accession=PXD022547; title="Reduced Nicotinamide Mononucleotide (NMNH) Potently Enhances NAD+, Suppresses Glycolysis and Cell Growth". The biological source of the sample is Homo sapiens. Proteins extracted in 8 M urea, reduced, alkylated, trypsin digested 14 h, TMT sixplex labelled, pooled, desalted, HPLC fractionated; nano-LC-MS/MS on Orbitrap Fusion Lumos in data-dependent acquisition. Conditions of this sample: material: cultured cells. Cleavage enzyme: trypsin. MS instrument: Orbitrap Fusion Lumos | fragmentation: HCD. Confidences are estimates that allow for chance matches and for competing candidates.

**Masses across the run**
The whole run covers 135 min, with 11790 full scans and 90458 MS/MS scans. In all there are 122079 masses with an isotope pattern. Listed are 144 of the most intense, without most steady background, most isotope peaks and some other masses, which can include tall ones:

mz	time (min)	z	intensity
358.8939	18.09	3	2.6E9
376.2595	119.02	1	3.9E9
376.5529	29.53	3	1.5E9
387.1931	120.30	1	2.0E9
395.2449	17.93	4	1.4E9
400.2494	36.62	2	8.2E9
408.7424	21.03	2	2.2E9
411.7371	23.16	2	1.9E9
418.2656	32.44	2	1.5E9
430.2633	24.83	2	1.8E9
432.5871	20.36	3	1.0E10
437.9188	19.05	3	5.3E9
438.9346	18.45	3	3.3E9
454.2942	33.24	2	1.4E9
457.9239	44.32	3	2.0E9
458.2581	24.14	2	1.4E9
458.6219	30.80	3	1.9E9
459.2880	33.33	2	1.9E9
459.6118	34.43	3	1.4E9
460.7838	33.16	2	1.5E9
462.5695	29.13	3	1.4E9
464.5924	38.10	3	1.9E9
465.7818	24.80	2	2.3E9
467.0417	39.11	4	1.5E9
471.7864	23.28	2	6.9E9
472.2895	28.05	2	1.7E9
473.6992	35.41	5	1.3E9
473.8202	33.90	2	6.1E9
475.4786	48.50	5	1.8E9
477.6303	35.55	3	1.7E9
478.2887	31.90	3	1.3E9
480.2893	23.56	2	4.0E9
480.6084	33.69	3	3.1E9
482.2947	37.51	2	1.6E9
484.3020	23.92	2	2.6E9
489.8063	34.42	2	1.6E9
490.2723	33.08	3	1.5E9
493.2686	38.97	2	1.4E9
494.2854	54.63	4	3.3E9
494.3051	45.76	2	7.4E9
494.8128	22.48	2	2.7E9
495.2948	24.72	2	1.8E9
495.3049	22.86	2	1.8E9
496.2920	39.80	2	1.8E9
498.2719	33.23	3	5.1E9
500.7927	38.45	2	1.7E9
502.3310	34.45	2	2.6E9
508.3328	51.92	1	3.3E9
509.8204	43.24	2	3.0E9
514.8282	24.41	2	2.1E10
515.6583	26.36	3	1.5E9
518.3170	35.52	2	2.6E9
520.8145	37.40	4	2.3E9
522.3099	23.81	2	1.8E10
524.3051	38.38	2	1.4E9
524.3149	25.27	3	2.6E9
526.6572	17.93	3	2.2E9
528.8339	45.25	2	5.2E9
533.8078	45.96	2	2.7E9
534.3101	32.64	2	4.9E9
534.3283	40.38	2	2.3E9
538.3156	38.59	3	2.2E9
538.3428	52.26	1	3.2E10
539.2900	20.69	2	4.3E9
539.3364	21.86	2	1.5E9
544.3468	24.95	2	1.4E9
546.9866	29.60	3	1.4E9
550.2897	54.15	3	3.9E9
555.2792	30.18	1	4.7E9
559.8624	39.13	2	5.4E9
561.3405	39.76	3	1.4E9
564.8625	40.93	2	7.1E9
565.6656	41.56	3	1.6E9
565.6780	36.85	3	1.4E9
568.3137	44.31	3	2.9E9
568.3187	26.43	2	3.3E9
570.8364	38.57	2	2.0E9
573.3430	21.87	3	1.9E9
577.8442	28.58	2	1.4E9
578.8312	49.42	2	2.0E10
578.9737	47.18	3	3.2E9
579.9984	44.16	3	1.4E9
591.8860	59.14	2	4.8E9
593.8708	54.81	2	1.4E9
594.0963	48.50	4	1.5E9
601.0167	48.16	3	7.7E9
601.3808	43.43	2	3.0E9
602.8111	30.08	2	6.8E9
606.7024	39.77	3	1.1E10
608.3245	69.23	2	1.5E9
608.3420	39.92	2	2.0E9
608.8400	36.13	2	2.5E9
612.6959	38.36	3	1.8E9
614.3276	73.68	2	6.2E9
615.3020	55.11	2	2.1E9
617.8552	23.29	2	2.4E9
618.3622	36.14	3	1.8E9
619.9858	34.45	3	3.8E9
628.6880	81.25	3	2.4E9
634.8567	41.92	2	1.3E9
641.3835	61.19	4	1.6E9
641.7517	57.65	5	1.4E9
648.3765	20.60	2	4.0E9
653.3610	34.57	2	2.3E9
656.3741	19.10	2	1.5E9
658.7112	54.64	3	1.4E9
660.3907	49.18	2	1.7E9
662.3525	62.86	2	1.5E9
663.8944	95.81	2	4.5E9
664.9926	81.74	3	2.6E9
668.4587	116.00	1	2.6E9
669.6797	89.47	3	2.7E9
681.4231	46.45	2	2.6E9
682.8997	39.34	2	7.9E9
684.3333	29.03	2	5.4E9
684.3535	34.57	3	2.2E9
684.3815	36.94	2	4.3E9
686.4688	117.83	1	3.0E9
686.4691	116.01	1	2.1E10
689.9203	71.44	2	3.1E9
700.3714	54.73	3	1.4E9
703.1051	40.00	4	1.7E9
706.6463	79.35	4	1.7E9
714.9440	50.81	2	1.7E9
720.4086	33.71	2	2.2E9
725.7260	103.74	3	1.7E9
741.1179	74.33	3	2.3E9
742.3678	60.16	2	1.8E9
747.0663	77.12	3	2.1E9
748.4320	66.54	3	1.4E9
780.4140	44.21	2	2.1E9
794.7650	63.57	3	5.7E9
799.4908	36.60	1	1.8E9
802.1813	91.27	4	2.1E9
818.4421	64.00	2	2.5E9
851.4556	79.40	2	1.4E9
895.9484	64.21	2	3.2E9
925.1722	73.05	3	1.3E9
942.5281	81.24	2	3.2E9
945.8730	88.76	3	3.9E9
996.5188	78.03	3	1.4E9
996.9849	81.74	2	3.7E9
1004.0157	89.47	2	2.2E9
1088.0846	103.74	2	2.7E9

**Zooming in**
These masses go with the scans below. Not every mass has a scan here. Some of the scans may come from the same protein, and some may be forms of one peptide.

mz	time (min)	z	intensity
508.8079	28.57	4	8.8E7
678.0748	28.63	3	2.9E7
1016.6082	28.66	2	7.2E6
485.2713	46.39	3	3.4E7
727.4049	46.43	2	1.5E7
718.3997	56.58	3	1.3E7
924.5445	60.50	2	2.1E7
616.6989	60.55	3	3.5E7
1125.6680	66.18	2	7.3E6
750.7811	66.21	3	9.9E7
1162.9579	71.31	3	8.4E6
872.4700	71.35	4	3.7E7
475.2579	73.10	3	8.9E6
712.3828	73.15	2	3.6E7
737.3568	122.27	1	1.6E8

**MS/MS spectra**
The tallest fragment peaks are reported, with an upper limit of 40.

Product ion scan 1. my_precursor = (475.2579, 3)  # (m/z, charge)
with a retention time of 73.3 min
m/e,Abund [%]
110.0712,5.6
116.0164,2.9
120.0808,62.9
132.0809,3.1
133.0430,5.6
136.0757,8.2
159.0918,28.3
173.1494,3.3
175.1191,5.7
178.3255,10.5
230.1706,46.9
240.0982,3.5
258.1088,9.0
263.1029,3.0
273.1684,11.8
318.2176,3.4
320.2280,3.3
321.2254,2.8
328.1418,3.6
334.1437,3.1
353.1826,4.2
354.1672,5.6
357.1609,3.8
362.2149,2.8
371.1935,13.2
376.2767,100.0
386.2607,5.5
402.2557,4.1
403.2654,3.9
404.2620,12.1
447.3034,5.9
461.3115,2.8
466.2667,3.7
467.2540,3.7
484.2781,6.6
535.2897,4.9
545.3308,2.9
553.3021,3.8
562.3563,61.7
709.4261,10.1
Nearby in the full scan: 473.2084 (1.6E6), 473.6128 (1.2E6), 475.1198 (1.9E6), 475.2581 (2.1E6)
Putative peptide: QELLC[Carbamidomethyl]AFWK[TMT6plex] (99%)
Source protein: Adhesion G protein-coupled receptor E5 (ADGRE5, P48960)
Labelled peaks: {"y1+": 376.2767, "immonium F": 120.0808, "y2+": 562.3563, "cleaved tag": 230.1706, "immonium W": 159.0918, "b3+": 371.1935, "y2-NH3++": 273.1684, "y3+": 709.4261, "b2+": 258.1088, "b4+": 484.2781, "immonium C(cam)": 133.0430, "b3-NH3+": 354.1672, "b3-H2O+": 353.1826, "b4-NH3+": 467.2540, "b4-H2O+": 466.2667, "b2-H2O+": 240.0982, "y2-NH3+": 545.3308}

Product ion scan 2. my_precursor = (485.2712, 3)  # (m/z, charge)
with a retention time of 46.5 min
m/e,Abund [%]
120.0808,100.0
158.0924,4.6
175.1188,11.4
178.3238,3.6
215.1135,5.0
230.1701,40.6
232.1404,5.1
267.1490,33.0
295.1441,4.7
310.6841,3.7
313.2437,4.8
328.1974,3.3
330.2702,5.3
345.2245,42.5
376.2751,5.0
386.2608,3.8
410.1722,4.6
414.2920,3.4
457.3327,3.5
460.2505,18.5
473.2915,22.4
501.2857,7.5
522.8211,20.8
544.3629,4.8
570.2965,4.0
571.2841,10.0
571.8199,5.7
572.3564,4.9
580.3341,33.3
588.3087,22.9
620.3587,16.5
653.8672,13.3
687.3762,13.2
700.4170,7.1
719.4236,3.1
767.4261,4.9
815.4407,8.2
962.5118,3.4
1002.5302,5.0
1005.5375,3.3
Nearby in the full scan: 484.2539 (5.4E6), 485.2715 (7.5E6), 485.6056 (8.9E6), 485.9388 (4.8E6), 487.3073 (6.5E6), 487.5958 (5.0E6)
Putative peptide: FFDK[TMT6plex]VQDLGR (99%)
Source protein: Adhesion G protein-coupled receptor E5 (ADGRE5, P48960) (or a close relative)
Labelled peaks: {"immonium F": 120.0808, "y3+": 345.2245, "cleaved tag": 230.1701, "y8++": 580.3341, "a2+": 267.1490, "y5+": 588.3087, "internal DK[TMT6plex]": 473.2915, "y7++": 522.8211, "y4+": 460.2505, "internal FDK[TMT6plex]": 620.3587, "y9++": 653.8672, "y6+": 687.3762, "y1+": 175.1188, "y5-NH3+": 571.2841, "internal DK[TMT6plex]VQ": 700.4170, "y8-NH3++": 571.8199, "y2+": 232.1404, "y2-NH3+": 215.1135, "internal DK[TMT6plex]V": 572.3564, "b4+": 767.4261, "b2+": 295.1441, "y1-NH3+": 158.0924, "b3+": 410.1722, "y5-H2O+": 570.2965, "internal K[TMT6plex]V": 457.3327, "y3-NH3+": 328.1974, "internal FDK[TMT6plex]V": 719.4236}

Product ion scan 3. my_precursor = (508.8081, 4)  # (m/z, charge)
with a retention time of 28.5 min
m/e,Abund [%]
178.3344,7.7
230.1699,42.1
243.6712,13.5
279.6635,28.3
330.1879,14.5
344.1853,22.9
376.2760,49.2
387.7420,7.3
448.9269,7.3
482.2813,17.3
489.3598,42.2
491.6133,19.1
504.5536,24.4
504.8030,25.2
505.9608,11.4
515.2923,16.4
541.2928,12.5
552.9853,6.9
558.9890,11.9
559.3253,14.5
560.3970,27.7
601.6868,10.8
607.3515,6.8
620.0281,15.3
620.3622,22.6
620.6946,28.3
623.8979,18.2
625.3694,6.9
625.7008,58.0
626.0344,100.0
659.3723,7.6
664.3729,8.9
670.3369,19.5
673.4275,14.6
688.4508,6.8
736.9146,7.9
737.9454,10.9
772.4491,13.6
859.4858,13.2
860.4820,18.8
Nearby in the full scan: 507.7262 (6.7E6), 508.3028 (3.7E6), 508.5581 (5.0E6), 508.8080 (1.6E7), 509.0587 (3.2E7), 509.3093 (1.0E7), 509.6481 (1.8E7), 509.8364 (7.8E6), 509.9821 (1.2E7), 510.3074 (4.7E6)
Putative peptide: [TMT6plex]-GRDEVSK[TMT6plex]NQALK[TMT6plex] (99%)
Source protein: Protein CDV3 homolog (CDV3, Q9UKY7)
Labelled peaks: {"y1+": 376.2760, "y2+": 489.3598, "cleaved tag": 230.1699, "b3++": 279.6635, "y3+": 560.3970, "parent-NH3++++ isotope": 504.8030, "parent-NH3++++": 504.5536, "b4++": 344.1853, "b4-NH3+": 670.3369, "b9+++": 491.6133, "y7++": 623.8979, "b10+++": 515.2923, "y8++": 673.4275, "b3-NH3+": 541.2928, "b8-NH3++": 664.3729, "b9++": 736.9146, "b8+++": 448.9269, "b11+++": 552.9853, "y4+": 688.4508, "b7-NH3++": 607.3515}

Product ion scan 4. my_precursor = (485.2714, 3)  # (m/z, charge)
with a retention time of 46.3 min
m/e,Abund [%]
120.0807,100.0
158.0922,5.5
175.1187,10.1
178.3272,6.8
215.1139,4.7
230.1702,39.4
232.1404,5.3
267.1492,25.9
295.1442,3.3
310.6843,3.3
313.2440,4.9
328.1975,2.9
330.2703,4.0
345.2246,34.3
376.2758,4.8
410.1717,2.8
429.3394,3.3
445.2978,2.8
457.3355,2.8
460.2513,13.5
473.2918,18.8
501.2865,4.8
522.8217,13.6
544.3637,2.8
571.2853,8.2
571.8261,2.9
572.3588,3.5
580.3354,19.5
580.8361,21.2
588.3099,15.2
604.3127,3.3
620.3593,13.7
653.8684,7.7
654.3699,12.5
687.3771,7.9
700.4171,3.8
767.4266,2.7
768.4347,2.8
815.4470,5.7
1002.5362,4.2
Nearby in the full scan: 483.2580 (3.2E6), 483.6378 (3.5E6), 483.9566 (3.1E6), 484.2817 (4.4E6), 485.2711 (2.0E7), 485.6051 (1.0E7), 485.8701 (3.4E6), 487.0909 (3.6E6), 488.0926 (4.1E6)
The same precursor as scan 2 and at about the same time. The peaks in common include scan 2's y2+, y3+, y4+, y5+, y6+, y7++, y8++ and y9++.
Putative peptide: FFDK[TMT6plex]VQDLGR (99%)
Source protein: Adhesion G protein-coupled receptor E5 (ADGRE5, P48960) (or a close relative)
Labelled peaks: {"immonium F": 120.0807, "cleaved tag": 230.1702, "y3+": 345.2246, "a2+": 267.1492, "y8++ isotope": 580.8361, "y8++": 580.3354, "internal DK[TMT6plex]": 473.2918, "y5+": 588.3099, "internal FDK[TMT6plex]": 620.3593, "y7++": 522.8217, "y4+": 460.2513, "y1+": 175.1187, "y5-NH3+": 571.2853, "y6+": 687.3771, "y9++": 653.8684, "y1-NH3+": 158.0922, "y2+": 232.1404, "y2-NH3+": 215.1139, "internal DK[TMT6plex]VQ": 700.4171, "internal DK[TMT6plex]V": 572.3588, "internal K[TMT6plex]V-CO": 429.3394, "b2+": 295.1442, "y8-NH3++": 571.8261, "y3-NH3+": 328.1975, "b3+": 410.1717, "internal DK[TMT6plex]-CO": 445.2978, "internal K[TMT6plex]V": 457.3355, "b4+": 767.4266}

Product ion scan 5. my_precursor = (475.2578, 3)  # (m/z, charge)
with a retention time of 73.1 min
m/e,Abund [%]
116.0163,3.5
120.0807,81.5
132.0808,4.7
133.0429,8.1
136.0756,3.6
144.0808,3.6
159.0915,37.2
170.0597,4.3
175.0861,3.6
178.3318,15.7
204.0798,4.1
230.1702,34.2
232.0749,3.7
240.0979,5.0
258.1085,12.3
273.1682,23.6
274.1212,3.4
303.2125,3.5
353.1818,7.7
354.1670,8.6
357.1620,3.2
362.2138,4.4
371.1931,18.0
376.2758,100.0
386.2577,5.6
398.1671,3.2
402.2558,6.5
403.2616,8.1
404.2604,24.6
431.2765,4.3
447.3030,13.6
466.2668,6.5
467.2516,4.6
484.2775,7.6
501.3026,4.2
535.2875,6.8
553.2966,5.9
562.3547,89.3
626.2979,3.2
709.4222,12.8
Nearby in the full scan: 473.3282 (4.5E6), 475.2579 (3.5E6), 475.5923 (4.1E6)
The same precursor as scan 1 and at about the same time. Shared peaks include scan 1's b2+, b3+, b4+, y1+, y2+ and y3+.
Putative peptide: QELLC[Carbamidomethyl]AFWK[TMT6plex] (99%)
Source protein: Adhesion G protein-coupled receptor E5 (ADGRE5, P48960)
Labelled peaks: {"y1+": 376.2758, "y2+": 562.3547, "immonium F": 120.0807, "immonium W": 159.0915, "cleaved tag": 230.1702, "y2-NH3++": 273.1682, "b3+": 371.1931, "y3+": 709.4222, "b2+": 258.1085, "b3-NH3+": 354.1670, "immonium C(cam)": 133.0429, "b3-H2O+": 353.1818, "b4+": 484.2775, "b4-H2O+": 466.2668, "b2-H2O+": 240.0979, "b4-NH3+": 467.2516, "internal C[Carbamidomethyl]A-CO": 204.0798, "internal C[Carbamidomethyl]A": 232.0749, "internal LC[Carbamidomethyl]": 274.1212, "b5-H2O+": 626.2979}

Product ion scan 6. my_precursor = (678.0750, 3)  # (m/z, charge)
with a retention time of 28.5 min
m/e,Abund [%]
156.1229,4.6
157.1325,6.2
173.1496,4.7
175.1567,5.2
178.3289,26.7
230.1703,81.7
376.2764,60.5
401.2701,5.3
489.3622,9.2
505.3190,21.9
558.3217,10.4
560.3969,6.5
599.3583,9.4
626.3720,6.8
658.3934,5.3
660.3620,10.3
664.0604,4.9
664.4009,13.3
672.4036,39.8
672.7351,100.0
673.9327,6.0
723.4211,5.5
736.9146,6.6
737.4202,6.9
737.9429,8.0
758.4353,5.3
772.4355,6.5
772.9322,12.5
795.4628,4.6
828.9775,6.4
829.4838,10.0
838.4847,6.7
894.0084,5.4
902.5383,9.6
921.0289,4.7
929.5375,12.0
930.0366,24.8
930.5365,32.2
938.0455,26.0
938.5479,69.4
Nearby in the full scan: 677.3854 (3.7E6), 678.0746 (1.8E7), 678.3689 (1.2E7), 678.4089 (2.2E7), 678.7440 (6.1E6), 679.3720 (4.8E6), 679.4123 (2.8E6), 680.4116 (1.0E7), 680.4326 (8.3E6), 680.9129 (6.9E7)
Same neutral mass as scan 3, at another charge and at about the same time. Shared peaks include that scan's b9++, y1+, y2+ and y3+.
Putative peptide: [TMT6plex]-GRDEVSK[TMT6plex]NQALK[TMT6plex] (90%)
Source protein: Protein CDV3 homolog (CDV3, Q9UKY7)
Labelled peaks: {"cleaved tag": 230.1703, "y1+": 376.2764, "parent-NH3+++": 672.4036, "b3+": 558.3217, "b11++ isotope": 829.4838, "y2+": 489.3622, "b9++ isotope": 737.4202, "b9++": 736.9146, "b10++": 772.4355, "y3+": 560.3969, "b11++": 828.9775, "y10++": 795.4628}

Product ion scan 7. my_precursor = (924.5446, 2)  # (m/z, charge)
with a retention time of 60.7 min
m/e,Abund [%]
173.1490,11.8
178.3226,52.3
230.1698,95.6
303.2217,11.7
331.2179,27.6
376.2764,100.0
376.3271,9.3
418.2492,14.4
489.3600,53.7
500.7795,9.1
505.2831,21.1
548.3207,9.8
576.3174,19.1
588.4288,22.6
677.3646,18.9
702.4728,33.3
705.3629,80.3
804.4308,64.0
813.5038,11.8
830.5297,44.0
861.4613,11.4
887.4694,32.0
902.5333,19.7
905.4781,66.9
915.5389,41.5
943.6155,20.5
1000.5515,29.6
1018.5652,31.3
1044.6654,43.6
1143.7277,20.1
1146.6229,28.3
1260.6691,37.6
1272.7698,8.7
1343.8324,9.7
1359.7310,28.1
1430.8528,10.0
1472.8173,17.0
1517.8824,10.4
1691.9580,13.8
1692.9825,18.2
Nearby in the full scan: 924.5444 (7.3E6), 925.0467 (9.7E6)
Putative peptide: [TMT6plex]-TSSAEVTIQNVIK[TMT6plex] (99%)
Source protein: Adhesion G protein-coupled receptor E5 (ADGRE5, P48960)
Labelled peaks: {"y1+": 376.2764, "cleaved tag": 230.1698, "b5+": 705.3629, "b7+": 905.4781, "b6+": 804.4308, "y2+": 489.3600, "y5+": 830.5297, "y7+": 1044.6654, "parent-H2O++": 915.5389, "b10+": 1260.6691, "y4+": 702.4728, "b7-H2O+": 887.4694, "b8+": 1018.5652, "b8-H2O+": 1000.5515, "b9+": 1146.6229, "b11+": 1359.7310, "b1+": 331.2179, "y3+": 588.4288, "b3+": 505.2831, "y6+": 943.6155, "y8+": 1143.7277, "b4+": 576.3174, "a5+": 677.3646, "b12+": 1472.8173, "b2+": 418.2492, "y5-NH3+": 813.5038, "a1+": 303.2217, "y12+": 1517.8824, "y11+": 1430.8528, "a4+": 548.3207, "y9+": 1272.7698}

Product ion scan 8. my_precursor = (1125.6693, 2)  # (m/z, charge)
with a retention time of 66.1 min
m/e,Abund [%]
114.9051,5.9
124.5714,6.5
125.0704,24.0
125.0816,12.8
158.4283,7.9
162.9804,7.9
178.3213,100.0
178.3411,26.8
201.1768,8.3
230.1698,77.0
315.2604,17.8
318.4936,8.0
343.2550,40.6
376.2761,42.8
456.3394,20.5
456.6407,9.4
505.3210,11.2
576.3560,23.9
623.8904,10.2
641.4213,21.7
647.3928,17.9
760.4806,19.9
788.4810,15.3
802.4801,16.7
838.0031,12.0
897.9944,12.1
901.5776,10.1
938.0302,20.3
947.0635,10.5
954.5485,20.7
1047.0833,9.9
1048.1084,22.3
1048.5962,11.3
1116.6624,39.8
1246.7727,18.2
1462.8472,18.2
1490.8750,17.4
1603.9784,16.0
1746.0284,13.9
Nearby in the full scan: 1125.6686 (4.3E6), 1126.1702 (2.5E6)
Putative peptide: [TMT6plex]-LLGQFSEK[TMT6plex]ELAAEK[TMT6plex] (99%)
Source protein: Biliverdin reductase A (BLVRA, P53004)
Labelled peaks: {"cleaved tag": 230.1698, "y1+": 376.2761, "b1+": 343.2550, "parent-H2O++": 1116.6624, "y3+": 576.3560, "b4+": 641.4213, "y13++": 954.5485, "b2+": 456.3394, "b13++": 938.0302, "y5+": 760.4806, "y9+": 1462.8472, "y7+": 1246.7727, "y4+": 647.3928, "a1+": 315.2604, "b9+": 1490.8750, "b10++": 802.4801, "b5+": 788.4810, "b12+": 1746.0284, "y12++": 897.9944, "b11++": 838.0031, "y2+": 505.3210, "y7++": 623.8904}

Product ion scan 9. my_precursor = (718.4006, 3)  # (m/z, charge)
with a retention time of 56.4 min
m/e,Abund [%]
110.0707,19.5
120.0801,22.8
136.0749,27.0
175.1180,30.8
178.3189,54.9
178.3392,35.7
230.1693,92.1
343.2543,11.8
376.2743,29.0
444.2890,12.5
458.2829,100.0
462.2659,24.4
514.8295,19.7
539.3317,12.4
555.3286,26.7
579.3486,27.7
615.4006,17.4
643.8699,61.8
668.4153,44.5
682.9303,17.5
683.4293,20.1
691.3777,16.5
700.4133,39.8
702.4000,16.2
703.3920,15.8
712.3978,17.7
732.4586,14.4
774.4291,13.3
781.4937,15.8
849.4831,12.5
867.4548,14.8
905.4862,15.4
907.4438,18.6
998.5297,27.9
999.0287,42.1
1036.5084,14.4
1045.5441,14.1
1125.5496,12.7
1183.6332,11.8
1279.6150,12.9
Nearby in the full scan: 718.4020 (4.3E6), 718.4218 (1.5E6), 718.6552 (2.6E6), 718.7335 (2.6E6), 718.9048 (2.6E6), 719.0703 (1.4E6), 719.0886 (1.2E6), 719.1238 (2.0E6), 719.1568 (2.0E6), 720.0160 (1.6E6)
Putative peptide: [TMT6plex]-K[TMT6plex]QAELEEIYESSIR (99%)
Source protein: Adhesion G protein-coupled receptor E5 (ADGRE5, P48960)
Labelled peaks: {"b4++": 458.2829, "cleaved tag": 230.1693, "b7++": 643.8699, "b8++": 700.4133, "y1+": 175.1180, "b6++": 579.3486, "immonium Y": 136.0749, "y4+": 462.2659, "b5++": 514.8295, "parent-H2O+++": 712.3978, "y7+": 867.4548, "y9+": 1125.5496}

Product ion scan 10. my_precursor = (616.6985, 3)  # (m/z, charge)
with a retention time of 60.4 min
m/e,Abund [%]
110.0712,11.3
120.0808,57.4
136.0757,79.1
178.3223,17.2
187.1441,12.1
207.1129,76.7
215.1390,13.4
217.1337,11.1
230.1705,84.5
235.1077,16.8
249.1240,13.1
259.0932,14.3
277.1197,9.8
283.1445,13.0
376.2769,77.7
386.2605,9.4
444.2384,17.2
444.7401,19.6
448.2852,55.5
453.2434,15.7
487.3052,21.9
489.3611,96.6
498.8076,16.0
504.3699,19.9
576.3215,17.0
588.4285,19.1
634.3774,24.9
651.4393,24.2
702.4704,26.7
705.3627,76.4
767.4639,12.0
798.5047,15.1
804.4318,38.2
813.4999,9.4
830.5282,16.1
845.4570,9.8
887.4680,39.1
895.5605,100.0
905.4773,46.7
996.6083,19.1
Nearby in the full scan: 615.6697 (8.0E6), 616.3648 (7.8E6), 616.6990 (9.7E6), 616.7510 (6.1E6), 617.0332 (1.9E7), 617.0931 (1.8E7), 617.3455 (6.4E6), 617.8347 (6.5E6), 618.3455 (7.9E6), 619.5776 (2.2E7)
The same neutral mass as scan 7, in a different charge state and at about the same time. Recurring here: that scan's b5+, b6+, b7+, y1+, y2+, y3+, y4+ and y5+.
Putative peptide: [TMT6plex]-TSSAEVTIQNVIK[TMT6plex] (99%)
Source protein: Adhesion G protein-coupled receptor E5 (ADGRE5, P48960)
Labelled peaks: {"y2+": 489.3611, "cleaved tag": 230.1705, "y1+": 376.2769, "b5+": 705.3627, "b7+": 905.4773, "b7-H2O+": 887.4680, "b6+": 804.4318, "y4+": 702.4704, "y3+": 588.4285, "b4+": 576.3215, "y5+": 830.5282, "y5-NH3+": 813.4999}

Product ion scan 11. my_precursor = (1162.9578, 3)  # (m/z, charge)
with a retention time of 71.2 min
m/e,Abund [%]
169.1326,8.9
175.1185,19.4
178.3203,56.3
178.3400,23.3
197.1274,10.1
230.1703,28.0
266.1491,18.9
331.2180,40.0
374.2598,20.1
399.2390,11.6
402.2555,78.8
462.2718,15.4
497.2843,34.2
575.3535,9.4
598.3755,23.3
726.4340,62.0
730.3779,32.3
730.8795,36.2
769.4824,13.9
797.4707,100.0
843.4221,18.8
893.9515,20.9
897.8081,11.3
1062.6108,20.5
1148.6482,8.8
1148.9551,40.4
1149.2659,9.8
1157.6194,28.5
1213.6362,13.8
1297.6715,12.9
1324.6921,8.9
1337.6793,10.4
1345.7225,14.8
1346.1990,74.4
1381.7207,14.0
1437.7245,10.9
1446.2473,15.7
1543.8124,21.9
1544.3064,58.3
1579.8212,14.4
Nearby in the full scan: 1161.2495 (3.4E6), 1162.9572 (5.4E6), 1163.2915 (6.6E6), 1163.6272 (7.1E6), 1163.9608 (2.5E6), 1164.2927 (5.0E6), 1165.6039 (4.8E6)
Putative peptide: [TMT6plex]-TAPVQAPPAPVIVTETPEPAMTSGVYRPPGAR (90%)
Source protein: Protein CDV3 homolog (CDV3, Q9UKY7)
Labelled peaks: {"b6+": 797.4707, "b2+": 402.2555, "b5+": 726.4340, "b28++": 1544.3064, "b1+": 331.2180, "y14++ isotope": 730.8795, "y5+": 497.2843, "y14++": 730.3779, "cleaved tag": 230.1703, "b4+": 598.3755, "y17++": 893.9515, "b9+": 1062.6108, "a2+": 374.2598, "y1+": 175.1185, "internal APP": 266.1491, "y16++": 843.4221, "internal PPAPV": 462.2718, "internal PV": 197.1274, "internal PPAPVI": 575.3535, "internal PV-CO": 169.1326}

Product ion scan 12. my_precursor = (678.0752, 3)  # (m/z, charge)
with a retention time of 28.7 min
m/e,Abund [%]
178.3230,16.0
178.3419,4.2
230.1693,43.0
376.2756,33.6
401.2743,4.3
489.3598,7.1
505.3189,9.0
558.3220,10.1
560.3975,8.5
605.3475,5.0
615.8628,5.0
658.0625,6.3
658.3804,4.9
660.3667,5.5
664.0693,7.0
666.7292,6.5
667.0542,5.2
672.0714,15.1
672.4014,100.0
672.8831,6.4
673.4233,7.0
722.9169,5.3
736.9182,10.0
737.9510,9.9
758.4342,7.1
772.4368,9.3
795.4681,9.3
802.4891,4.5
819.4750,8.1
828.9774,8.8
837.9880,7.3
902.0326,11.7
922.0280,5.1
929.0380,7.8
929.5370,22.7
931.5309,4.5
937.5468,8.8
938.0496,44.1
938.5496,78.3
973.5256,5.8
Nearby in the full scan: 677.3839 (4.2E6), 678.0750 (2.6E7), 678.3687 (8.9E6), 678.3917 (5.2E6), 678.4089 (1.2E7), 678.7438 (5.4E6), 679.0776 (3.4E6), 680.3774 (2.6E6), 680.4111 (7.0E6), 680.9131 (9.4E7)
The same neutral mass as scan 3, in a different charge state and at about the same time. Shared peaks include that scan's b9++, y1+, y2+, y3+ and y8++.
Putative peptide: [TMT6plex]-GRDEVSK[TMT6plex]NQALK[TMT6plex] (99%)
Source protein: Protein CDV3 homolog (CDV3, Q9UKY7)
Labelled peaks: {"parent-NH3+++": 672.4014, "cleaved tag": 230.1693, "y1+": 376.2756, "parent-H2O+++": 672.0714, "b3+": 558.3220, "b9++": 736.9182, "y9++": 737.9510, "y10++": 795.4681, "b10++": 772.4368, "b11++": 828.9774, "y3+": 560.3975, "y2+": 489.3598, "y8++": 673.4233, "b8++": 672.8831, "b7++": 615.8628, "y5+": 802.4891}

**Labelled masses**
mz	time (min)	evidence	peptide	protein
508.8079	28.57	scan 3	[TMT6plex]-GRDEVSK[TMT6plex]NQALK[TMT6plex]	CDV3
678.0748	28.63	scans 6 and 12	[TMT6plex]-GRDEVSK[TMT6plex]NQALK[TMT6plex]	CDV3
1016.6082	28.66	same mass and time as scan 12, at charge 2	[TMT6plex]-GRDEVSK[TMT6plex]NQALK[TMT6plex]	CDV3
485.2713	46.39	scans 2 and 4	FFDK[TMT6plex]VQDLGR	ADGRE5 (or a close relative)
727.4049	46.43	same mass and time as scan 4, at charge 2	FFDK[TMT6plex]VQDLGR	ADGRE5 (or a close relative)
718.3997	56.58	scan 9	[TMT6plex]-K[TMT6plex]QAELEEIYESSIR	ADGRE5
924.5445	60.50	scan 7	[TMT6plex]-TSSAEVTIQNVIK[TMT6plex]	ADGRE5
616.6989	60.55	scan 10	[TMT6plex]-TSSAEVTIQNVIK[TMT6plex]	ADGRE5
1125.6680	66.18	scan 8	[TMT6plex]-LLGQFSEK[TMT6plex]ELAAEK[TMT6plex]	BLVRA
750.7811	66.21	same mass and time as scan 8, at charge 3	[TMT6plex]-LLGQFSEK[TMT6plex]ELAAEK[TMT6plex]	BLVRA
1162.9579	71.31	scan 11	[TMT6plex]-TAPVQAPPAPVIVTETPEPAMTSGVYRPPGAR	CDV3
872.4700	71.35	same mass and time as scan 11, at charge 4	[TMT6plex]-TAPVQAPPAPVIVTETPEPAMTSGVYRPPGAR	CDV3
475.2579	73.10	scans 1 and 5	QELLC[Carbamidomethyl]AFWK[TMT6plex]	ADGRE5
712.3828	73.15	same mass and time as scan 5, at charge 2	QELLC[Carbamidomethyl]AFWK[TMT6plex]	ADGRE5
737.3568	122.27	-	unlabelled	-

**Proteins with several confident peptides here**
- Scans 1, 2, 4, 5, 7, 9 and 10: 4 peptides of Adhesion G protein-coupled receptor E5 (ADGRE5, P48960). These scans cover residues 278-287, 291-303, 422-435 and 491-499 of its 835 residues. 1 of the peptides could also come from a close relative.
- Scans 3, 6, 11 and 12: 2 peptides of Protein CDV3 homolog (CDV3, Q9UKY7). These scans cover residues 144-175 and 226-237 of its 258 residues.